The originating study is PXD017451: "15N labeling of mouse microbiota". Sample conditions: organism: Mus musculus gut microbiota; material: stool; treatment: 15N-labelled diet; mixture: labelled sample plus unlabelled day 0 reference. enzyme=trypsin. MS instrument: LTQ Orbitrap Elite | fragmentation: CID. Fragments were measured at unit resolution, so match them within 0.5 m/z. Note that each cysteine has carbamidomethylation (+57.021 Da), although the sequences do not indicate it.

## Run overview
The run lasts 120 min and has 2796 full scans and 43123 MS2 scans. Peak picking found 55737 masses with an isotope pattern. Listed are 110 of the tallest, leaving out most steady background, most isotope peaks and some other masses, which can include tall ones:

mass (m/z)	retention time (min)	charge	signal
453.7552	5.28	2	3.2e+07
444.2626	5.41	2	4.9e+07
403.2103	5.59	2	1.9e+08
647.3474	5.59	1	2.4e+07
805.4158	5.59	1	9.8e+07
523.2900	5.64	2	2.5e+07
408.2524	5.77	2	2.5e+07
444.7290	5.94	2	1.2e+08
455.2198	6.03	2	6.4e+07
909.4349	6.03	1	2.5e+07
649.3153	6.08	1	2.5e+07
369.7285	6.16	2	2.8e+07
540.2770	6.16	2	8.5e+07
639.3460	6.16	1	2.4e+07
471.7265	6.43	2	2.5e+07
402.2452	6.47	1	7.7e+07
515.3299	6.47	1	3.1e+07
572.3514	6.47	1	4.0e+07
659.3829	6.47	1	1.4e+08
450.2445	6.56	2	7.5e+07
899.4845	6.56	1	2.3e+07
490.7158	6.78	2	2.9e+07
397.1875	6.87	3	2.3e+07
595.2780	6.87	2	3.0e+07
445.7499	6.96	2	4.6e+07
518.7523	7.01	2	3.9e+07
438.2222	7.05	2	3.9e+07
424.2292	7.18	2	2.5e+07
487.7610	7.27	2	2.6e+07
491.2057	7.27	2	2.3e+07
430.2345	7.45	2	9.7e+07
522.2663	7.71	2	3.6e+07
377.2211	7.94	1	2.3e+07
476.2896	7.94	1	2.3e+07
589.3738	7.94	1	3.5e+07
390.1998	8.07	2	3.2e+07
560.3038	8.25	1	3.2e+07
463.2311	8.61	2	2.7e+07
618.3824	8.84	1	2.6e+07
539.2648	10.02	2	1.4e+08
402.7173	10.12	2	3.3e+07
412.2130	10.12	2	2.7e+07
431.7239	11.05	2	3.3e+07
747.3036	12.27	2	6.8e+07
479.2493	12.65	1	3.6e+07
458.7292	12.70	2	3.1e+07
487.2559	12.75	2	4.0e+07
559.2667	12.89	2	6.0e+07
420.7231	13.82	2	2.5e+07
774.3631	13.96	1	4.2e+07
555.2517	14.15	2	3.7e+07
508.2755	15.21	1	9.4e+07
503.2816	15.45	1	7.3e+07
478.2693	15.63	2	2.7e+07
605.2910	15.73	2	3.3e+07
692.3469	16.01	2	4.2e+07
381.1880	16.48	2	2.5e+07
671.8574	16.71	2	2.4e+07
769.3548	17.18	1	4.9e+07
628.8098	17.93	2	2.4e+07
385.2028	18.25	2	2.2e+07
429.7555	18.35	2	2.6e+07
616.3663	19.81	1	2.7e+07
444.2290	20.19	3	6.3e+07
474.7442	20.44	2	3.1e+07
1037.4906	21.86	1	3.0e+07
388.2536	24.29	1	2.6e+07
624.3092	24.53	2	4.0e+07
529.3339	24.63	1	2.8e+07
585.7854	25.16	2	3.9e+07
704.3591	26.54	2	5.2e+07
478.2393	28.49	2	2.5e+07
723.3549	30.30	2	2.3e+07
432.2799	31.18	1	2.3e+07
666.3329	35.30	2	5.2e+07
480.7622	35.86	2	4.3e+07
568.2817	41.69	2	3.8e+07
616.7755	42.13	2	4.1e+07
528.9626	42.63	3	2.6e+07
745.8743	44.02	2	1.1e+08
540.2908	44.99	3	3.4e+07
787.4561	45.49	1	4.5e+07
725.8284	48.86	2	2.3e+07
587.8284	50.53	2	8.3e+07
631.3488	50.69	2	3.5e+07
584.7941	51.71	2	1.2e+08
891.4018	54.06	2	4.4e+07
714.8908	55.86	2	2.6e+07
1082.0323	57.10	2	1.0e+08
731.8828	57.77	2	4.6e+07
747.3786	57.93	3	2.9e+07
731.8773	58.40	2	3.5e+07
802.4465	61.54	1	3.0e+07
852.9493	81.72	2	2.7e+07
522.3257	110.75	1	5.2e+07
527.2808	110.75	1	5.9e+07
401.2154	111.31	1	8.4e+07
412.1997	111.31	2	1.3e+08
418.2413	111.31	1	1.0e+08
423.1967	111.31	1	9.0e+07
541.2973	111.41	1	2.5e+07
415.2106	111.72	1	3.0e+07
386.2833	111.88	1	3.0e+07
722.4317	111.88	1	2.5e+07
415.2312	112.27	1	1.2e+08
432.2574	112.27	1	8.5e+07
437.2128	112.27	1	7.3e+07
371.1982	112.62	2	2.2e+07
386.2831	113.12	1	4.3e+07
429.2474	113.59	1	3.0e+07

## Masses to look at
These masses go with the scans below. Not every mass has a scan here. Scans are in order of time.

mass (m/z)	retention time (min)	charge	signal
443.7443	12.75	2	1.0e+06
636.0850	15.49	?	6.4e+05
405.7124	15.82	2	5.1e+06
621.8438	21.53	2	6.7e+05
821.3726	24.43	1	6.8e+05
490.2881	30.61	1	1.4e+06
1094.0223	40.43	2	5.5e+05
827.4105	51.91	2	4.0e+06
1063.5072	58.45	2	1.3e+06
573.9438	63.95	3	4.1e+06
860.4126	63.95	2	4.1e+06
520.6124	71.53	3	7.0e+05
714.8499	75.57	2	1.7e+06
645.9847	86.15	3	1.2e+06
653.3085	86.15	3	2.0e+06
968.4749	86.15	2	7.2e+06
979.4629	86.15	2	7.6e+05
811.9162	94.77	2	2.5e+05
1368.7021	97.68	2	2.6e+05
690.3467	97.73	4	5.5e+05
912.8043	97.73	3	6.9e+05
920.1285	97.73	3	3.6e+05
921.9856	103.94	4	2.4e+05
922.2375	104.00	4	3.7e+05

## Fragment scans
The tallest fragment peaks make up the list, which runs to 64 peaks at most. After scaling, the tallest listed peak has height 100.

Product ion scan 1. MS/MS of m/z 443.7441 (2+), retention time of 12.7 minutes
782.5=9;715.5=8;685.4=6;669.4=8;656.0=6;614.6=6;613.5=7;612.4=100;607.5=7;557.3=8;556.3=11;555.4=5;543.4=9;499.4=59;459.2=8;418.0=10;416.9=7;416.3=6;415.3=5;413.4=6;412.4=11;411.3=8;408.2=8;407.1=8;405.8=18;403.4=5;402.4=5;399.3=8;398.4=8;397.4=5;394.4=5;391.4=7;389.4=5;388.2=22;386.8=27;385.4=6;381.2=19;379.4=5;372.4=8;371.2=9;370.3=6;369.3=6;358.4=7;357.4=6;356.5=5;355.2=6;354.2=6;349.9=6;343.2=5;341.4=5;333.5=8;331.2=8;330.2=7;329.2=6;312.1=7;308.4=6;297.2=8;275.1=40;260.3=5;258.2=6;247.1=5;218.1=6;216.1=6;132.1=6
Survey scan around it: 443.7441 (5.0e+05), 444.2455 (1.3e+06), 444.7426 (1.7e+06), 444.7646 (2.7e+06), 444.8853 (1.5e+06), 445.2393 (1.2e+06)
Best match: NCLAPIAK
Confidence: 50%
Other possibilities: NCLAPLAK, probability 50%
These differ only by I and L, which have the same mass.
Marked peaks, taking the likeliest candidate: 612.4 is y(6); 499.4 is y(5); 275.1 is b(2); 386.8 is y(7)++; 388.2 is b(3); 556.3 is b(5); 371.2 is b(3)-NH3; 459.2 is b(4); 411.3 is y(4)-NH3; 331.2 is y(3); 669.4 is b(6); 613.5 is y(6) M+1; 258.2 is b(2)-NH3; 218.1 is y(2); 389.4 is b(3) M+1; 247.1 is a(2)

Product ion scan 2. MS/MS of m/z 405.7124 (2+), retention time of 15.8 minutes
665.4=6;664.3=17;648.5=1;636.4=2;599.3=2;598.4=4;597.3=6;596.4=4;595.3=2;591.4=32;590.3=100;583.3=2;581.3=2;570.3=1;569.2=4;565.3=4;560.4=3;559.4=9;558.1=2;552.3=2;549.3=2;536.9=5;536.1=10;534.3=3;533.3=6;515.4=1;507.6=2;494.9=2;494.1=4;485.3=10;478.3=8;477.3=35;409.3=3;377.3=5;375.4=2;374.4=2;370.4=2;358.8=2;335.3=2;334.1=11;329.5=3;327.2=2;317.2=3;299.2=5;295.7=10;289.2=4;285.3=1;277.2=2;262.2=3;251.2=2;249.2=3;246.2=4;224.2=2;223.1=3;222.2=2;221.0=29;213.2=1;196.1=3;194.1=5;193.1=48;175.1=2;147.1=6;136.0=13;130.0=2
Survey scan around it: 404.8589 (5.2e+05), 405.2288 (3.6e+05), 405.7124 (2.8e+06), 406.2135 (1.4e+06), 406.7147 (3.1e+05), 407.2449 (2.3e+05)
Best match: GYLCAVK
Confidence: 99%
Marked peaks: 590.3 is y(5); 193.1 is a(2); 477.3 is y(4); 591.4 is y(5) M+1; 221.0 is b(2); 664.3 is b(6); 136.0 is imm Y; 334.1 is b(3); 295.7 is y(5)++; 478.3 is y(4) M+1; 147.1 is y(1); 665.4 is b(6) M+1; 299.2 is y(3)-H2O; 246.2 is y(2); 494.1 is b(4); 565.3 is b(5); 317.2 is y(3); 130.0 is y(1)-NH3

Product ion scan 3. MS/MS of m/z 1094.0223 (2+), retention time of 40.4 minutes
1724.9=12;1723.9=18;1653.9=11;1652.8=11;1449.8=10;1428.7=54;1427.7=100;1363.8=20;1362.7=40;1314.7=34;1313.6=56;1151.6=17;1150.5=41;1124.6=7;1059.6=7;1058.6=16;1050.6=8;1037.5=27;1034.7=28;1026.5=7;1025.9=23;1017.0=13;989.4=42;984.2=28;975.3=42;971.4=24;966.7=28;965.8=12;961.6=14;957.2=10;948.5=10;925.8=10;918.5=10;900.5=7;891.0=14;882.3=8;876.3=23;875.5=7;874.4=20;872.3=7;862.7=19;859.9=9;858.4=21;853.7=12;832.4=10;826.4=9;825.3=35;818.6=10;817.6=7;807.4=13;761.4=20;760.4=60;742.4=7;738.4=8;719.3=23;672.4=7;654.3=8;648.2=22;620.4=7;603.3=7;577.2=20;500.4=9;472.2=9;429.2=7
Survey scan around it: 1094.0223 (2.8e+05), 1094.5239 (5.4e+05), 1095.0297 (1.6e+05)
Best match: HNIGQTSSPDIYNPQAGSVTT
Confidence: 99%
Marked peaks: 1427.7 is b(13); 760.4 is y(8); 1313.6 is b(12); 1428.7 is b(13) M+1; 1150.5 is y(11); 1362.7 is y(13); 825.3 is b(8); 1314.7 is b(12) M+1; 1034.7 is b(20)++; 984.2 is b(19)++; 1037.5 is y(10); 761.4 is y(8) M+1; 1363.8 is y(13) M+1; 874.4 is y(9); 1723.9 is b(16); 1151.6 is y(11) M+1; 891.0 is b(17)++; 807.4 is b(8)-H2O; 1724.9 is b(16) M+1; 1652.8 is b(15); 1653.9 is b(15) M+1; 1449.8 is y(14); 826.4 is b(8) M+1; 738.4 is b(7); 875.5 is y(9) M+1; 742.4 is y(8)-H2O

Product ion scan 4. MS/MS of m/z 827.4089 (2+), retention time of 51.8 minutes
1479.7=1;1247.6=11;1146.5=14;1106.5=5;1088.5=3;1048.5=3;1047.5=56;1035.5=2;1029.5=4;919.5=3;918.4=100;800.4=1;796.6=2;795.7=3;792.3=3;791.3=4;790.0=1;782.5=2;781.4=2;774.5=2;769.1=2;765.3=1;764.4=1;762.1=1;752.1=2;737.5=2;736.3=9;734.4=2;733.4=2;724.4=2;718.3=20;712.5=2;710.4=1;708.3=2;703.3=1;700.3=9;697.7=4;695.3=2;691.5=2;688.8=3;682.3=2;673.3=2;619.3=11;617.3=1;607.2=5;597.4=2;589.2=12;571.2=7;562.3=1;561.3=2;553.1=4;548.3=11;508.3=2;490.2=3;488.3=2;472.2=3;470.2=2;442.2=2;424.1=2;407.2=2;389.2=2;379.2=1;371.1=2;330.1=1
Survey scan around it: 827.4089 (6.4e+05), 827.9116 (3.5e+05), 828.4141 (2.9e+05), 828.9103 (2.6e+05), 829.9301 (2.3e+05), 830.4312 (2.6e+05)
Best match: TSAFTVEPSDAPLYR
Confidence: 99%
Marked peaks: 918.4 is y(8); 1047.5 is y(9); 718.3 is b(7)-H2O; 1146.5 is y(10); 589.2 is b(6)-H2O; 619.3 is y(5); 1247.6 is y(11); 548.3 is y(4); 736.3 is b(7); 607.2 is b(6); 1106.5 is b(11); 697.7 is y(12)++; 1029.5 is y(9)-H2O; 919.5 is y(8) M+1; 490.2 is b(5)-H2O; 688.8 is y(12)-H2O++; 1048.5 is y(9) M+1; 1088.5 is b(11)-H2O; 708.3 is a(7); 724.4 is y(13)-H2O++; 733.4 is y(13)++; 1035.5 is b(10); 734.4 is y(6); 737.5 is b(7) M+1; 389.2 is b(4)-H2O

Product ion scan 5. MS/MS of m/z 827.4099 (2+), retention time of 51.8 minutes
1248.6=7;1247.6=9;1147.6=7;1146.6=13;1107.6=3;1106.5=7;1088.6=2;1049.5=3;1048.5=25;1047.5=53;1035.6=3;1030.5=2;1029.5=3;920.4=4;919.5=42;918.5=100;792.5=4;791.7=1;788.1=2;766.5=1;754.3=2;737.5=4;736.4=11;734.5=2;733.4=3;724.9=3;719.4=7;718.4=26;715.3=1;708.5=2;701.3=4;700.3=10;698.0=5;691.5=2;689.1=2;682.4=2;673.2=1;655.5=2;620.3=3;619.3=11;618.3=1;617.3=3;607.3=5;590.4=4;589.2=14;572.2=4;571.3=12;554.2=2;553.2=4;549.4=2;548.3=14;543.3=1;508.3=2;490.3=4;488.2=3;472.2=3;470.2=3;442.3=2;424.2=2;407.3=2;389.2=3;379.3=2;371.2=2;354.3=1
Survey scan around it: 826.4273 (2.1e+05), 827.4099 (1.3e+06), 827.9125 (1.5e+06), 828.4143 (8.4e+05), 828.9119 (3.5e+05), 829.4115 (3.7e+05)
Same precursor as scan 4 and at about the same time. Shared peaks include scan 4's y(4), y(5), y(8), y(9), y(10), y(11), y(12)++ and y(13)++.
Best match: TSAFTVEPSDAPLYR
Confidence: 99%
Marked peaks: 918.5 is y(8); 1047.5 is y(9); 919.5 is y(8) M+1; 718.4 is b(7)-H2O; 1048.5 is y(9) M+1; 548.3 is y(4); 589.2 is b(6)-H2O; 1146.6 is y(10); 736.4 is b(7); 619.3 is y(5); 1247.6 is y(11); 1248.6 is y(11) M+1; 1106.5 is b(11); 1147.6 is y(10) M+1; 607.3 is b(6); 698.0 is y(12)++; 737.5 is b(7) M+1; 490.3 is b(5)-H2O; 920.4 is b(9); 590.4 is b(6)-H2O M+1; 1029.5 is y(9)-H2O; 1107.6 is b(11) M+1; 620.3 is y(5) M+1; 389.2 is b(4)-H2O; 1035.6 is b(10); 733.4 is y(13)++; 508.3 is b(5); 1088.6 is b(11)-H2O; 549.4 is y(4) M+1

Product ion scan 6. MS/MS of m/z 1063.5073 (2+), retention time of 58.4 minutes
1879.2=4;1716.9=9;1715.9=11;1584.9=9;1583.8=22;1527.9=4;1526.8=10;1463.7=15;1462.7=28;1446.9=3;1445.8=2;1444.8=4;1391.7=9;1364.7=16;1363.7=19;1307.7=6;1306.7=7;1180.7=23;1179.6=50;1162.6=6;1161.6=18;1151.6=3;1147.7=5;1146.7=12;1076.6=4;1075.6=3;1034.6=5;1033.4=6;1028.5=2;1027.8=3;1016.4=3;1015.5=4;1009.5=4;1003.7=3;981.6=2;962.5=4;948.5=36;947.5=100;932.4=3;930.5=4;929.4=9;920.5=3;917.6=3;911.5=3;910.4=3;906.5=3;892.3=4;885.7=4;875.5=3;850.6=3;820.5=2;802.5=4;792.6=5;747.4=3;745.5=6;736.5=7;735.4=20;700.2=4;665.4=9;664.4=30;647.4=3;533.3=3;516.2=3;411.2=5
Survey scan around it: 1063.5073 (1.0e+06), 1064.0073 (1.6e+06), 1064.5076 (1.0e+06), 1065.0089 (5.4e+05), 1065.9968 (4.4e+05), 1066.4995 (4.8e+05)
Best match: GIVSWGYGCAQPDAPGVYTK
Confidence: 99%
Marked peaks: 947.5 is y(9); 1179.6 is b(11); 948.5 is y(9) M+1; 664.4 is y(6); 1462.7 is b(14); 1180.7 is b(11) M+1; 1583.8 is y(15); 735.4 is y(7); 1363.7 is y(13); 1161.6 is b(11)-H2O; 1364.7 is y(13) M+1; 1463.7 is b(14) M+1; 1146.7 is y(11); 1715.9 is b(17); 1526.8 is y(14); 1391.7 is b(13); 1584.9 is y(15) M+1; 665.4 is y(6) M+1; 1716.9 is b(17) M+1; 736.5 is y(7) M+1; 1306.7 is y(12); 745.5 is b(7)-H2O; 1033.4 is b(10)-H2O; 1307.7 is y(12) M+1; 1147.7 is y(11) M+1; 411.2 is y(3); 1034.6 is b(10)-H2O M+1; 1444.8 is b(14)-H2O; 962.5 is b(9)-H2O; 885.7 is y(16)++; 802.5 is b(8)-H2O; 1527.9 is y(14) M+1; 647.4 is y(6)-NH3; 1075.6 is y(10); 1151.6 is a(11); 850.6 is y(8); 820.5 is b(8)

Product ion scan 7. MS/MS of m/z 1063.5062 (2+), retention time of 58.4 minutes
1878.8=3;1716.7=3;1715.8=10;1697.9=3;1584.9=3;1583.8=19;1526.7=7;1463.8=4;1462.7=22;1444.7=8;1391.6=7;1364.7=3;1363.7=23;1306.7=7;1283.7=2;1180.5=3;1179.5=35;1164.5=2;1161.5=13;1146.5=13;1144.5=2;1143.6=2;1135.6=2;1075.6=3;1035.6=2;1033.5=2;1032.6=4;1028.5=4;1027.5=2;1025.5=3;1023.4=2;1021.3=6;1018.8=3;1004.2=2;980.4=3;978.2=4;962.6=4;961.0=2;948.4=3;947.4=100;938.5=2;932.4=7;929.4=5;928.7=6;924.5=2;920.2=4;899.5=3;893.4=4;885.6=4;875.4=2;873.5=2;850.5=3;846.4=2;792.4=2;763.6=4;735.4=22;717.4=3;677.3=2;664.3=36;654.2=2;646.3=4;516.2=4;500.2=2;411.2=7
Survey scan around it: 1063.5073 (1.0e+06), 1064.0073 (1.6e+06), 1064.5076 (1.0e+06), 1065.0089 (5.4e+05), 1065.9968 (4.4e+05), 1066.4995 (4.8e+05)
Same precursor as scan 6 and at about the same time. The peaks in common include that scan's y(9), y(10), y(11), y(12), y(13), y(14), y(15) and y(16)++.
Best match: GIVSWGYGCAQPDAPGVYTK
Confidence: 99%
Marked peaks: 947.4 is y(9); 664.3 is y(6); 1179.5 is b(11); 1363.7 is y(13); 735.4 is y(7); 1462.7 is b(14); 1583.8 is y(15); 1161.5 is b(11)-H2O; 1146.5 is y(11); 1715.8 is b(17); 1444.7 is b(14)-H2O; 1526.7 is y(14); 1306.7 is y(12); 411.2 is y(3); 1391.6 is b(13); 929.4 is y(9)-H2O; 885.6 is y(16)++; 1463.8 is b(14) M+1; 980.4 is b(9); 1697.9 is b(17)-H2O; 1180.5 is b(11) M+1; 850.5 is y(8); 1075.6 is y(10); 1584.9 is y(15) M+1; 1716.7 is b(17) M+1; 717.4 is y(7)-H2O; 1878.8 is b(18); 948.4 is y(9) M+1; 1364.7 is y(13) M+1

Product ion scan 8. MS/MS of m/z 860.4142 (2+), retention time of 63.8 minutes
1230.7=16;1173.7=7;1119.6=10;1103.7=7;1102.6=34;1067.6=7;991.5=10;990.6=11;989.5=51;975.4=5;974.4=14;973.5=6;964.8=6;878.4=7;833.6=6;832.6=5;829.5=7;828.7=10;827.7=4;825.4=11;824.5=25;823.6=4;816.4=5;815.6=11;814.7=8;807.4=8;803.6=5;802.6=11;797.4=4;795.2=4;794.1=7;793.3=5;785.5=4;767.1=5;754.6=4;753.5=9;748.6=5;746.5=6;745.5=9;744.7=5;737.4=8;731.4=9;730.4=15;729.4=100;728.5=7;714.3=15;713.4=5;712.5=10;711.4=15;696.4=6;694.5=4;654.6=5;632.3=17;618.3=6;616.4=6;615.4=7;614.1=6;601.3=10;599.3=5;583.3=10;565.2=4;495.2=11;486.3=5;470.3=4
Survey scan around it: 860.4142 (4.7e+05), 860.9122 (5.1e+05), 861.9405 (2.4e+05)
Best match: DMNEGALFLPHFNSK
Confidence: 99%
Marked peaks: 729.4 is y(6); 989.5 is y(8); 1102.6 is y(9); 824.5 is y(7)-H2O; 632.3 is y(5); 1230.7 is y(11); 730.4 is y(6) M+1; 711.4 is y(6)-H2O; 714.3 is b(7)-NH3; 974.4 is b(9)-NH3; 990.6 is y(8) M+1; 495.2 is y(4); 991.5 is b(9); 601.3 is b(6)-NH3; 737.4 is y(13)++; 1173.7 is y(10); 1103.7 is y(9) M+1; 615.4 is y(5)-NH3; 878.4 is b(8); 973.5 is b(9)-H2O; 618.3 is b(6); 975.4 is b(9)-NH3 M+1

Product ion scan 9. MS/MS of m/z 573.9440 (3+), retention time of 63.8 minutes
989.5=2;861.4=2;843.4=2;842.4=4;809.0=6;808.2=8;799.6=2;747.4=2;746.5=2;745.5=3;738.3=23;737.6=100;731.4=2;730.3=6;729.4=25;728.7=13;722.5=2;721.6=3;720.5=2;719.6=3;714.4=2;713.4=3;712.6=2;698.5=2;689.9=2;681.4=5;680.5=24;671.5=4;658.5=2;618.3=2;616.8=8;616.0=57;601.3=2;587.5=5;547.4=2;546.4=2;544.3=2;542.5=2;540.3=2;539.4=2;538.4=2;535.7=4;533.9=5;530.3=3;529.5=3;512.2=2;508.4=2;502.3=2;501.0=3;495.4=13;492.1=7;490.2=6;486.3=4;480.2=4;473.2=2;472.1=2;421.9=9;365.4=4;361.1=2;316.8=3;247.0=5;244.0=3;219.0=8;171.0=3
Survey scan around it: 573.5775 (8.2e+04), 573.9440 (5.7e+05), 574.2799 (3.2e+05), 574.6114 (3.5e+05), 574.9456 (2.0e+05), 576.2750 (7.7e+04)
Best match: DMNEGALFLPHFNSK
Confidence: 99%
Marked peaks: 737.6 is y(13)++; 616.0 is y(11)++; 729.4 is y(6); 680.5 is y(12)++; 495.4 is y(4) or y(8)++; 728.7 is y(13)-H2O++ or y(13)-NH3++; 421.9 is y(7)++; 219.0 is a(2); 490.2 is b(4); 730.3 is y(6) M+1; 247.0 is b(2); 587.5 is y(10)++; 842.4 is y(7); 843.4 is y(7) M+1

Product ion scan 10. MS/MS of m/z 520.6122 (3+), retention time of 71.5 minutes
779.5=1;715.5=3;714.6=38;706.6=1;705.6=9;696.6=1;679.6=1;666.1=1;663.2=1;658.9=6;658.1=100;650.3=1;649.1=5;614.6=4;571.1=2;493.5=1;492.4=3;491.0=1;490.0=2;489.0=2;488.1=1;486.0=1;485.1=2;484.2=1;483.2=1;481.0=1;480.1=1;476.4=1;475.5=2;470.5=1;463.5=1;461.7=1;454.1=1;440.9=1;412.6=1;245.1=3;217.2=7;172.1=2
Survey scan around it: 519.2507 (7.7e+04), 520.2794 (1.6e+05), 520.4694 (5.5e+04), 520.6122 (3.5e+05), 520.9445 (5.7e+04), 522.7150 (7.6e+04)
Best match: MLSSFLTEDLFKK as its M+1 isotope
Confidence: 90%
Marked peaks: 658.1 is y(11)++; 714.6 is y(12)++; 705.6 is y(12)-H2O++; 217.2 is a(2); 649.1 is y(11)-H2O++; 614.6 is y(10)++; 245.1 is b(2)

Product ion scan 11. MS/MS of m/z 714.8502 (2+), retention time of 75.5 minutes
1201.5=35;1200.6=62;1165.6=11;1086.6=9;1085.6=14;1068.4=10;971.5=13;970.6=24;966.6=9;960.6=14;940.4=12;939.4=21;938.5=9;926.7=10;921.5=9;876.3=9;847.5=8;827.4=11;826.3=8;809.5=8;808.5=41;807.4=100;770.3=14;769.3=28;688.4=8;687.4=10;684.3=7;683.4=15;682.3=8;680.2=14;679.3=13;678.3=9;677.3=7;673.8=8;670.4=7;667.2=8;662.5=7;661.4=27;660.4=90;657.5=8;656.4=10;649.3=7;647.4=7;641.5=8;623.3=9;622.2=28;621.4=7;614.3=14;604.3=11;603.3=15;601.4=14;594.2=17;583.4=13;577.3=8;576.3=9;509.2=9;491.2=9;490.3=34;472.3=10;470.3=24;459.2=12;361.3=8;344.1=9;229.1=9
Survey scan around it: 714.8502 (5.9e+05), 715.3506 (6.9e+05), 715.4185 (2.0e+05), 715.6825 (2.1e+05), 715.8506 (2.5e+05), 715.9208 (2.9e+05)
Best match: DIDDYFGLETLK
Confidence: 99%
Marked peaks: 807.4 is y(7); 660.4 is y(6); 1200.6 is y(10); 808.5 is y(7) M+1; 1201.5 is y(10) M+1; 490.3 is y(4); 769.3 is b(6); 622.2 is b(5); 661.4 is y(6) M+1; 970.6 is y(8); 939.4 is b(8); 594.2 is a(5); 603.3 is y(5); 770.3 is b(6) M+1; 1085.6 is y(9); 971.5 is y(8) M+1; 459.2 is b(4); 940.4 is b(8) M+1; 472.3 is y(4)-H2O; 1068.4 is b(9); 491.2 is y(4) M+1; 921.5 is b(8)-H2O; 1086.6 is y(9) M+1; 623.3 is b(5) M+1; 344.1 is b(3); 229.1 is b(2); 361.3 is y(3); 826.3 is b(7)

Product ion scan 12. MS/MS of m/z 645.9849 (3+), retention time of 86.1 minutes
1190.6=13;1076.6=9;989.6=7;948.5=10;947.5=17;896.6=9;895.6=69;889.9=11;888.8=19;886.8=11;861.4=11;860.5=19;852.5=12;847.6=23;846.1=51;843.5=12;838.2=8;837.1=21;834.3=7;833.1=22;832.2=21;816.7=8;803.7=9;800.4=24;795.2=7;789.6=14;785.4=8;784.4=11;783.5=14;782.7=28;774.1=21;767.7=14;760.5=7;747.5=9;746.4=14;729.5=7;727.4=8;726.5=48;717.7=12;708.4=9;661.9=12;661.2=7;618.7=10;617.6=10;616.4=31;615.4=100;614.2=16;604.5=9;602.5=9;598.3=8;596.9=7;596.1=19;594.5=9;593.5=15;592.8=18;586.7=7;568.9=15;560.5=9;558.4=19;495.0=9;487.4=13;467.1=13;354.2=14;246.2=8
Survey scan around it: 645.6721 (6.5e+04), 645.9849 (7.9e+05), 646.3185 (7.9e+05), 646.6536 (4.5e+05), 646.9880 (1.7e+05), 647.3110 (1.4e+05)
Best match: EIELEDAFENMGAQLVK
Confidence: 99%
Marked peaks: 615.4 is y(6); 895.6 is b(16)++; 846.1 is b(15)++; 726.5 is y(13)++; 616.4 is y(6) M+1; 800.4 is b(7); 847.6 is y(15)++; 558.4 is y(5); 860.5 is y(8); 947.5 is b(8); 614.2 is b(5); 568.9 is y(10)++; 746.4 is y(7); 354.2 is b(3)-H2O; 789.6 is b(14)++; 1190.6 is b(10) or y(11)-NH3; 487.4 is y(4); 661.9 is y(12)++; 861.4 is y(8) M+1; 948.5 is b(8) M+1; 604.5 is y(11)++; 747.5 is y(7) M+1; 1076.6 is b(9); 246.2 is y(2); 598.3 is y(6)-NH3; 661.2 is b(11)++; 586.7 is b(10)-H2O++; 989.6 is y(9)

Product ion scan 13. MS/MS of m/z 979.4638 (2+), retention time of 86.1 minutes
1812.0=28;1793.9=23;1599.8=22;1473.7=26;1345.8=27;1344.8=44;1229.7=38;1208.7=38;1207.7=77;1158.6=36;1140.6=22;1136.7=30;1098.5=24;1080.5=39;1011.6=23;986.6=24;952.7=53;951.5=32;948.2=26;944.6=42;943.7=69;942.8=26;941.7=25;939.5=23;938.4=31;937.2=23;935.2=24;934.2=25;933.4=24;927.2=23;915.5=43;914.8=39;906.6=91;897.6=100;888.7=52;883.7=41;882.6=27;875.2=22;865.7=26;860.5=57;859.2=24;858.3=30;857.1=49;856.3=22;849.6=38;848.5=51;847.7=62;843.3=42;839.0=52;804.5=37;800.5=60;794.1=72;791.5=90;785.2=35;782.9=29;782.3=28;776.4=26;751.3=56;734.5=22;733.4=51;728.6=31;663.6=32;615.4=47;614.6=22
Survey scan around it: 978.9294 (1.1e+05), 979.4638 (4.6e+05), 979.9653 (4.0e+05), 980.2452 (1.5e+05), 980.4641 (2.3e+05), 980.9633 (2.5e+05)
Against scan 12, this peptide measures about 21.98 Da heavier. Recurring here: that scan's b(7), y(6) and y(8). Moved by the same mass: scan 12's b(9) to 1098.5, y(9) to 1011.6.
Best match: EIELEDAFENMGAQLVK + a sodium ion in place of a proton (+21.982 Da) (site open)
Confidence: 90%
Marked peaks: 794.1 is y(14)++; 800.5 is b(7); 860.5 is y(8); 615.4 is y(6); 1344.8 is y(12); 1080.5 is b(9)-H2O; 1229.7 is y(11); 1158.6 is y(10); 782.3 is b(7)-H2O; 1812.0 is b(16) or y(16)-NH3; 1345.8 is y(12) M+1; 1473.7 is y(13); 1098.5 is b(9); 1011.6 is y(9); 1793.9 is b(16)-H2O; 1140.6 is y(10)-H2O; 1599.8 is b(14)

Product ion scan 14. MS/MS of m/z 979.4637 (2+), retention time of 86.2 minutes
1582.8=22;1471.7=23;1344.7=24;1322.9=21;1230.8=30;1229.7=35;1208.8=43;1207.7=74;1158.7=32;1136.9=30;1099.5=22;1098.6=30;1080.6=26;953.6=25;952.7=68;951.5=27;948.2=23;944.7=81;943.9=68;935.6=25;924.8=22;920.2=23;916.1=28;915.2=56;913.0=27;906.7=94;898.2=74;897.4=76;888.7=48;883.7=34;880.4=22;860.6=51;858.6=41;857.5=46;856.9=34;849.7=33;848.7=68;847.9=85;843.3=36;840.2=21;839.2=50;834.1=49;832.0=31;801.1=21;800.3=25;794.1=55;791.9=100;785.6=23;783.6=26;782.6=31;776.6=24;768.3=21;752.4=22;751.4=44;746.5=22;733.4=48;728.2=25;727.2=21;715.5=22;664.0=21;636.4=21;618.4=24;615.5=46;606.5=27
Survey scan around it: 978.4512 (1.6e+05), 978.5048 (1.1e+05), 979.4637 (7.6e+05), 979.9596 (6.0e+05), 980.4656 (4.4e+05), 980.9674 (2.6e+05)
The same precursor as scan 13 and at about the same time. A modification may sit on another residue here, which would move the fragments between the two sites. The peaks in common include scan 13's b(9), y(6), y(8) and y(14)++.
Best match: EIELEDAFENMGAQLVK with a sodium ion in place of a proton (+21.982 Da); the site is not settled
Confidence: 90%
Marked peaks: 1207.7 is y(11); 915.2 is y(16)++; 794.1 is y(14)++; 860.6 is y(8); 733.4 is b(6)-H2O; 615.5 is y(6); 751.4 is b(6); 1208.8 is y(11) M+1; 1098.6 is b(9); 1136.9 is y(10); 951.5 is b(8)-H2O; 1080.6 is b(9)-H2O; 618.4 is b(5)-H2O; 1471.7 is b(13); 752.4 is b(6) M+1; 1582.8 is b(14)-NH3; 746.5 is y(7); 1099.5 is b(9) M+1; 1322.9 is y(12); 636.4 is b(5)

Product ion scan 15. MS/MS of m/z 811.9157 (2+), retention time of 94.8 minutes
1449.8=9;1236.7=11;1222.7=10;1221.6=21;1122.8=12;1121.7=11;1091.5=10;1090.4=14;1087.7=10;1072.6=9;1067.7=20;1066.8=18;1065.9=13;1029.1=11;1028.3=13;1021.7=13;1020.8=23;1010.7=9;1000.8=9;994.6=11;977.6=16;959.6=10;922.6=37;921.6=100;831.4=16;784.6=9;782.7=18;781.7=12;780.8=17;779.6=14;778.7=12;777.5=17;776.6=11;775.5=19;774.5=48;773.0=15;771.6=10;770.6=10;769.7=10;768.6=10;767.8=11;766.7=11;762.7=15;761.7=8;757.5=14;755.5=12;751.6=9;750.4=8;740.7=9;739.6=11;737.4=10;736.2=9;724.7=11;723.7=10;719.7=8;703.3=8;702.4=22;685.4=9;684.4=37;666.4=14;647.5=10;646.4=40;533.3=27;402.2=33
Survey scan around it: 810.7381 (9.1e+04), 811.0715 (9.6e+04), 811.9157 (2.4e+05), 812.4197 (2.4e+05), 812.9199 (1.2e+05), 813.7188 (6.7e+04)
Best match: GTVEDTVFQLMGGLR
Confidence: 99%
Marked peaks: 921.6 is y(8); 774.5 is y(7); 646.4 is y(6); 922.6 is y(8) M+1; 684.4 is b(7)-H2O; 402.2 is y(4); 533.3 is y(5); 702.4 is b(7); 1221.6 is b(11); 775.5 is y(7) M+1; 977.6 is b(9); 831.4 is b(8)-H2O; 1121.7 is y(10); 1236.7 is y(11); 647.5 is y(6) M+1; 1222.7 is b(11) M+1; 685.4 is b(7)-H2O M+1; 1072.6 is b(10)-H2O; 703.3 is b(7) M+1

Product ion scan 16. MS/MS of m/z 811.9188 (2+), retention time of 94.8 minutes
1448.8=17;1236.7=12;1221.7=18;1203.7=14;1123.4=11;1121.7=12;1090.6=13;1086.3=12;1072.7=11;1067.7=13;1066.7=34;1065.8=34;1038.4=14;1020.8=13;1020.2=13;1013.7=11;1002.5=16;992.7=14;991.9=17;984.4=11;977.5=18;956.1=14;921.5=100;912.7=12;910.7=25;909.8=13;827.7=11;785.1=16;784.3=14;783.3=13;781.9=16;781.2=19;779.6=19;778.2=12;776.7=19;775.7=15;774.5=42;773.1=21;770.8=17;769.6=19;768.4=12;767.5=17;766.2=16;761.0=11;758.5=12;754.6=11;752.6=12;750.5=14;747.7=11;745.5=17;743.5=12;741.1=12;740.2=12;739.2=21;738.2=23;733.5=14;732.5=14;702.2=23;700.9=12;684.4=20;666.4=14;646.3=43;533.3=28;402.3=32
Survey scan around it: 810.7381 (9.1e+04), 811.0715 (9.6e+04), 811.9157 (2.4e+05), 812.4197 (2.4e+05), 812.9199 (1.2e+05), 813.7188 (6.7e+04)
Same precursor as scan 15 and at about the same time. Shared peaks include scan 15's b(11), y(4), y(5), y(6), y(7), y(8), y(10) and y(11).
Best match: GTVEDTVFQLMGGLR
Confidence: 99%
Marked peaks: 921.5 is y(8); 646.3 is y(6); 774.5 is y(7); 402.3 is y(4); 533.3 is y(5); 702.2 is b(7); 684.4 is b(7)-H2O; 977.5 is b(9); 1221.7 is b(11); 1448.8 is b(14); 1090.6 is b(10); 1121.7 is y(10); 1236.7 is y(11); 1072.7 is b(10)-H2O

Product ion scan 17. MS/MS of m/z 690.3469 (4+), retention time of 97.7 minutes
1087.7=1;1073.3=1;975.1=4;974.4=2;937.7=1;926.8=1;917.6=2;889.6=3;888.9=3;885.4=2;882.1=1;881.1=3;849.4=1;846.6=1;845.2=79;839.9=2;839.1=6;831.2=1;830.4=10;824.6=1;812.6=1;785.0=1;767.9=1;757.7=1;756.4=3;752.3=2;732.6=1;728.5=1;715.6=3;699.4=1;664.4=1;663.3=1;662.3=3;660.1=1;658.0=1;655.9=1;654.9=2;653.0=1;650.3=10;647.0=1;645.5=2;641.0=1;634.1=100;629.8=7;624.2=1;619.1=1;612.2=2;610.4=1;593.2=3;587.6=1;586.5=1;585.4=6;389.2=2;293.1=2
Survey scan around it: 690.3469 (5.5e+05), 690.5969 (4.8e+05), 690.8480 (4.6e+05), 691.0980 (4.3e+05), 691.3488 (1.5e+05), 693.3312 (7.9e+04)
Best match: ILPYQQGDFEALYEALEGNPVTIR with a sodium ion in place of a proton (+21.982 Da); the site is not settled
Confidence: 40%
Marked peaks: 845.2 is b(14)++; 585.4 is y(5); 881.1 is b(15)++; 756.4 is y(7); 389.2 is y(3); 586.5 is y(5) M+1

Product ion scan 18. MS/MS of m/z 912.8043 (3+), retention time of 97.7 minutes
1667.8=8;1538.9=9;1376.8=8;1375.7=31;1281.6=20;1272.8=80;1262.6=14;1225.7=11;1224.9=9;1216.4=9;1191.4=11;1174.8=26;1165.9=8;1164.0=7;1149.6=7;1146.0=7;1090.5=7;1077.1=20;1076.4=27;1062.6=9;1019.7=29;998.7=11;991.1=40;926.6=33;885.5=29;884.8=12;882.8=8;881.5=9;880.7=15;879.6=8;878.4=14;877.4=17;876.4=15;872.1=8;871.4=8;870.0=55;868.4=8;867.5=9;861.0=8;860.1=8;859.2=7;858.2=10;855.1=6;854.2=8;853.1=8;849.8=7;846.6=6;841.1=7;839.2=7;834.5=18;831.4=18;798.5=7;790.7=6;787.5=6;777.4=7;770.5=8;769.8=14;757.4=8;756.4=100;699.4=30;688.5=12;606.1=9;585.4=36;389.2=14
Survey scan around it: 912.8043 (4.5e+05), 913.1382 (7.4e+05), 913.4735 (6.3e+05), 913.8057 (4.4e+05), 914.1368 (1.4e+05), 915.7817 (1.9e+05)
Best match: ILPYQQGDFEALYEALEGNPVTIR
Confidence: 99%
Marked peaks: 756.4 is y(7); 1272.8 is b(23)-H2O++; 870.0 is b(15)++; 991.1 is b(17)++; 585.4 is y(5); 926.6 is b(16)++; 1375.7 is b(12); 699.4 is y(6); 885.5 is y(8); 1019.7 is b(18)++; 1076.4 is b(19)++; 1174.8 is b(21)++; 1281.6 is b(23)++; 834.5 is b(14)++; 1262.6 is b(11); 769.8 is b(13)++; 389.2 is y(3); 688.5 is b(12)++; 1191.4 is b(10); 998.7 is y(9); 1224.9 is b(22)++; 867.5 is y(8)-H2O; 1062.6 is b(9); 1376.8 is b(12) M+1; 861.0 is b(15)-H2O++; 757.4 is y(7) M+1; 1667.8 is b(14)

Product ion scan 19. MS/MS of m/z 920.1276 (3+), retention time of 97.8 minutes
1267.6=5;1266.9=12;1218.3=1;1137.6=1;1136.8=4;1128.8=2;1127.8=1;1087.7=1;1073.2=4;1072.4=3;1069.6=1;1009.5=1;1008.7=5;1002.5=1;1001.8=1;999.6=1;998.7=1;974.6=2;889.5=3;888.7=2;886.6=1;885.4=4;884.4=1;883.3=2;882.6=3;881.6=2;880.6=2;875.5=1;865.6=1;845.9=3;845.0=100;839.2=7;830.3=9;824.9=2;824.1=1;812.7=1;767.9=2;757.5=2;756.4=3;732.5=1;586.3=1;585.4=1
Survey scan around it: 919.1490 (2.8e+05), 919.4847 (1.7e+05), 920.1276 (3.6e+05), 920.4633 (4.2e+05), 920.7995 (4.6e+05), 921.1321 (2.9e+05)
Best match: ILPYQQGDFEALYEALEGNPVTIR and a sodium ion in place of a proton (+21.982 Da), position not fixed by the fragments
Confidence: 40%
Marked peaks: 845.0 is b(14)++; 1266.9 is y(22)++; 1267.6 is b(11)-NH3; 1008.7 is y(18)++; 885.4 is y(8); 1136.8 is y(20)++; 756.4 is y(7); 1072.4 is y(19)++; 757.5 is y(7) M+1

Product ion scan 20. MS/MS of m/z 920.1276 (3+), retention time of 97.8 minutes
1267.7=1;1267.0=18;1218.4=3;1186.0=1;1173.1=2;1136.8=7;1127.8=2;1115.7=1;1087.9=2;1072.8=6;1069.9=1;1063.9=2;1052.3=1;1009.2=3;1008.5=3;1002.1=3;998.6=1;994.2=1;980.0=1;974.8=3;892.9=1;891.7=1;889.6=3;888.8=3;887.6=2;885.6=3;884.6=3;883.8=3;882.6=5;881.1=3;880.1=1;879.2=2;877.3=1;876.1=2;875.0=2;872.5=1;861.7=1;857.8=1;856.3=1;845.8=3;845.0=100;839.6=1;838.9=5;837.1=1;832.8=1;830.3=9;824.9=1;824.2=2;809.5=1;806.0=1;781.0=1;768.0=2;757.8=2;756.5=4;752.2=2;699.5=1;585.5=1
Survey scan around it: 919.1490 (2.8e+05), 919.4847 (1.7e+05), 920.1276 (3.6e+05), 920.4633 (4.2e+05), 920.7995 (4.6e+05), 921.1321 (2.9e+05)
Against scan 18, the neutral mass is about 21.97 Da heavier. Recurring here: that scan's y(7) and y(8). Moved by the same mass, divided by the ion's charge: that scan's b(15)++ to 881.1, b(17)++ to 1002.1.
Best match: ILPYQQGDFEALYEALEGNPVTIR and a sodium ion in place of a proton (+21.982 Da), position not fixed by the fragments
Confidence: 90%
Marked peaks: 845.0 is b(14)++; 1267.0 is y(22)++; 1136.8 is y(20)++; 1072.8 is y(19)++; 756.5 is y(7); 885.6 is y(8); 881.1 is b(15)++; 1008.5 is y(18)++; 1002.1 is b(17)++; 1218.4 is y(21)++

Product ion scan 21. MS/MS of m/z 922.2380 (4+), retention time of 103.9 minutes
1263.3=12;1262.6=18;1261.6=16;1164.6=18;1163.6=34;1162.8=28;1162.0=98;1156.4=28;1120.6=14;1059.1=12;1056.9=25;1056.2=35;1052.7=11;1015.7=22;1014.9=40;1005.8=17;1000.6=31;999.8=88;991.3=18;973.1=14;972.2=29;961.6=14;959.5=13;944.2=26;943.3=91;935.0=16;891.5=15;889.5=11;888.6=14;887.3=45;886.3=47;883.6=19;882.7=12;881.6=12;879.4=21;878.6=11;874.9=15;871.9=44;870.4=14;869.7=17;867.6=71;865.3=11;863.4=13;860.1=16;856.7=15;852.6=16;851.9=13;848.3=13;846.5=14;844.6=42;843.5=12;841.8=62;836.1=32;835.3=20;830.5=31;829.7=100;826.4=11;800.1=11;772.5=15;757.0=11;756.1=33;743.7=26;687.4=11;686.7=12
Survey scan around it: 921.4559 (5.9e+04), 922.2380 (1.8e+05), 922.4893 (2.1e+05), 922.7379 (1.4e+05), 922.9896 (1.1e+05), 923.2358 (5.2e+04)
Best match: TTPVIDGHNDLPWQLLNLFNNQLLRPDADLNK as its M+1 isotope
Confidence: 75%
Marked peaks: 829.7 is y(14)++; 1162.0 is y(30)+++; 943.3 is y(16)++; 999.8 is y(17)++; 841.8 is y(21)+++; 844.6 is b(15)++; 1014.9 is b(18)++; 1056.2 is y(18)++; 1163.6 is b(11); 756.1 is y(13)++; 1164.6 is b(11) M+1; 772.5 is y(7)

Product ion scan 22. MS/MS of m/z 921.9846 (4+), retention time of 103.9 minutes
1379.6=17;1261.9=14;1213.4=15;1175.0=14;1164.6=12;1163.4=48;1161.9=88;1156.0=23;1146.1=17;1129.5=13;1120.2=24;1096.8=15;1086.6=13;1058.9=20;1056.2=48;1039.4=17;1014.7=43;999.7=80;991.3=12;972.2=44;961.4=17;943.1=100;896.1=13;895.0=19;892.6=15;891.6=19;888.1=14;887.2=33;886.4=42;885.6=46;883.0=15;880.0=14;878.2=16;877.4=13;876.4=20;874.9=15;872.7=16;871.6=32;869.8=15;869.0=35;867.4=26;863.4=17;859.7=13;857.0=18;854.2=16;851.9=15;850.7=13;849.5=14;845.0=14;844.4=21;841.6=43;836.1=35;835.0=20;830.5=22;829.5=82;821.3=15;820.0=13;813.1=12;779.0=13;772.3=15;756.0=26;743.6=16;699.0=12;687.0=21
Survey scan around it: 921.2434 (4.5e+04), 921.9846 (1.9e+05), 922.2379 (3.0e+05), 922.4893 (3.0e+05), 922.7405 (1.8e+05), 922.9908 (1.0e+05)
Best match: TTPVIDGHNDLPWQLLNLFNNQLLRPDADLNK
Confidence: 99%
Marked peaks: 943.1 is y(16)++; 1161.9 is y(30)+++; 829.5 is y(14)++; 999.7 is y(17)++; 1056.2 is y(18)++; 1163.4 is b(11); 972.2 is b(25)+++; 1014.7 is b(18)++; 841.6 is y(21)+++; 1120.2 is y(19)++; 772.3 is y(7); 1213.4 is y(20)++; 1261.9 is y(21)++; 1164.6 is b(11) M+1

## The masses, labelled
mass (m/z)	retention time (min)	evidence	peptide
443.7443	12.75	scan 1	NCLAPIAK (I or L uncertain)
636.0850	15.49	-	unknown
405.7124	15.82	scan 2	GYLCAVK
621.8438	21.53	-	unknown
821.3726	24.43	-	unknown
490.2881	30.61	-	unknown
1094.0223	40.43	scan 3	HNIGQTSSPDIYNPQAGSVTT
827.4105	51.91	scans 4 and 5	TSAFTVEPSDAPLYR
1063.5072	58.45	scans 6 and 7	GIVSWGYGCAQPDAPGVYTK
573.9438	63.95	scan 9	DMNEGALFLPHFNSK
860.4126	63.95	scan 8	DMNEGALFLPHFNSK
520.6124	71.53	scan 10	MLSSFLTEDLFKK as its M+1 isotope
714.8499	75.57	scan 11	DIDDYFGLETLK
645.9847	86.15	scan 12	EIELEDAFENMGAQLVK
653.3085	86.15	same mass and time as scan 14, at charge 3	EIELEDAFENMGAQLVK with a sodium ion in place of a proton (+21.982 Da); the site is not settled
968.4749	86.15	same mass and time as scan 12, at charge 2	EIELEDAFENMGAQLVK
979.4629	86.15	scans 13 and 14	EIELEDAFENMGAQLVK with a sodium ion in place of a proton (+21.982 Da) (unlocalised)
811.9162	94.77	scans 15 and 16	GTVEDTVFQLMGGLR
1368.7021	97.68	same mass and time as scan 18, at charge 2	ILPYQQGDFEALYEALEGNPVTIR
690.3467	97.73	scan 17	ILPYQQGDFEALYEALEGNPVTIR with a sodium ion in place of a proton (+21.982 Da) (unlocalised) (only a guess)
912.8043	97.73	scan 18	ILPYQQGDFEALYEALEGNPVTIR
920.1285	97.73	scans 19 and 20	ILPYQQGDFEALYEALEGNPVTIR with a sodium ion in place of a proton (+21.982 Da); the site is not settled
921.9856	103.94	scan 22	TTPVIDGHNDLPWQLLNLFNNQLLRPDADLNK
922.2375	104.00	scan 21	TTPVIDGHNDLPWQLLNLFNNQLLRPDADLNK as its M+1 isotope (uncertain)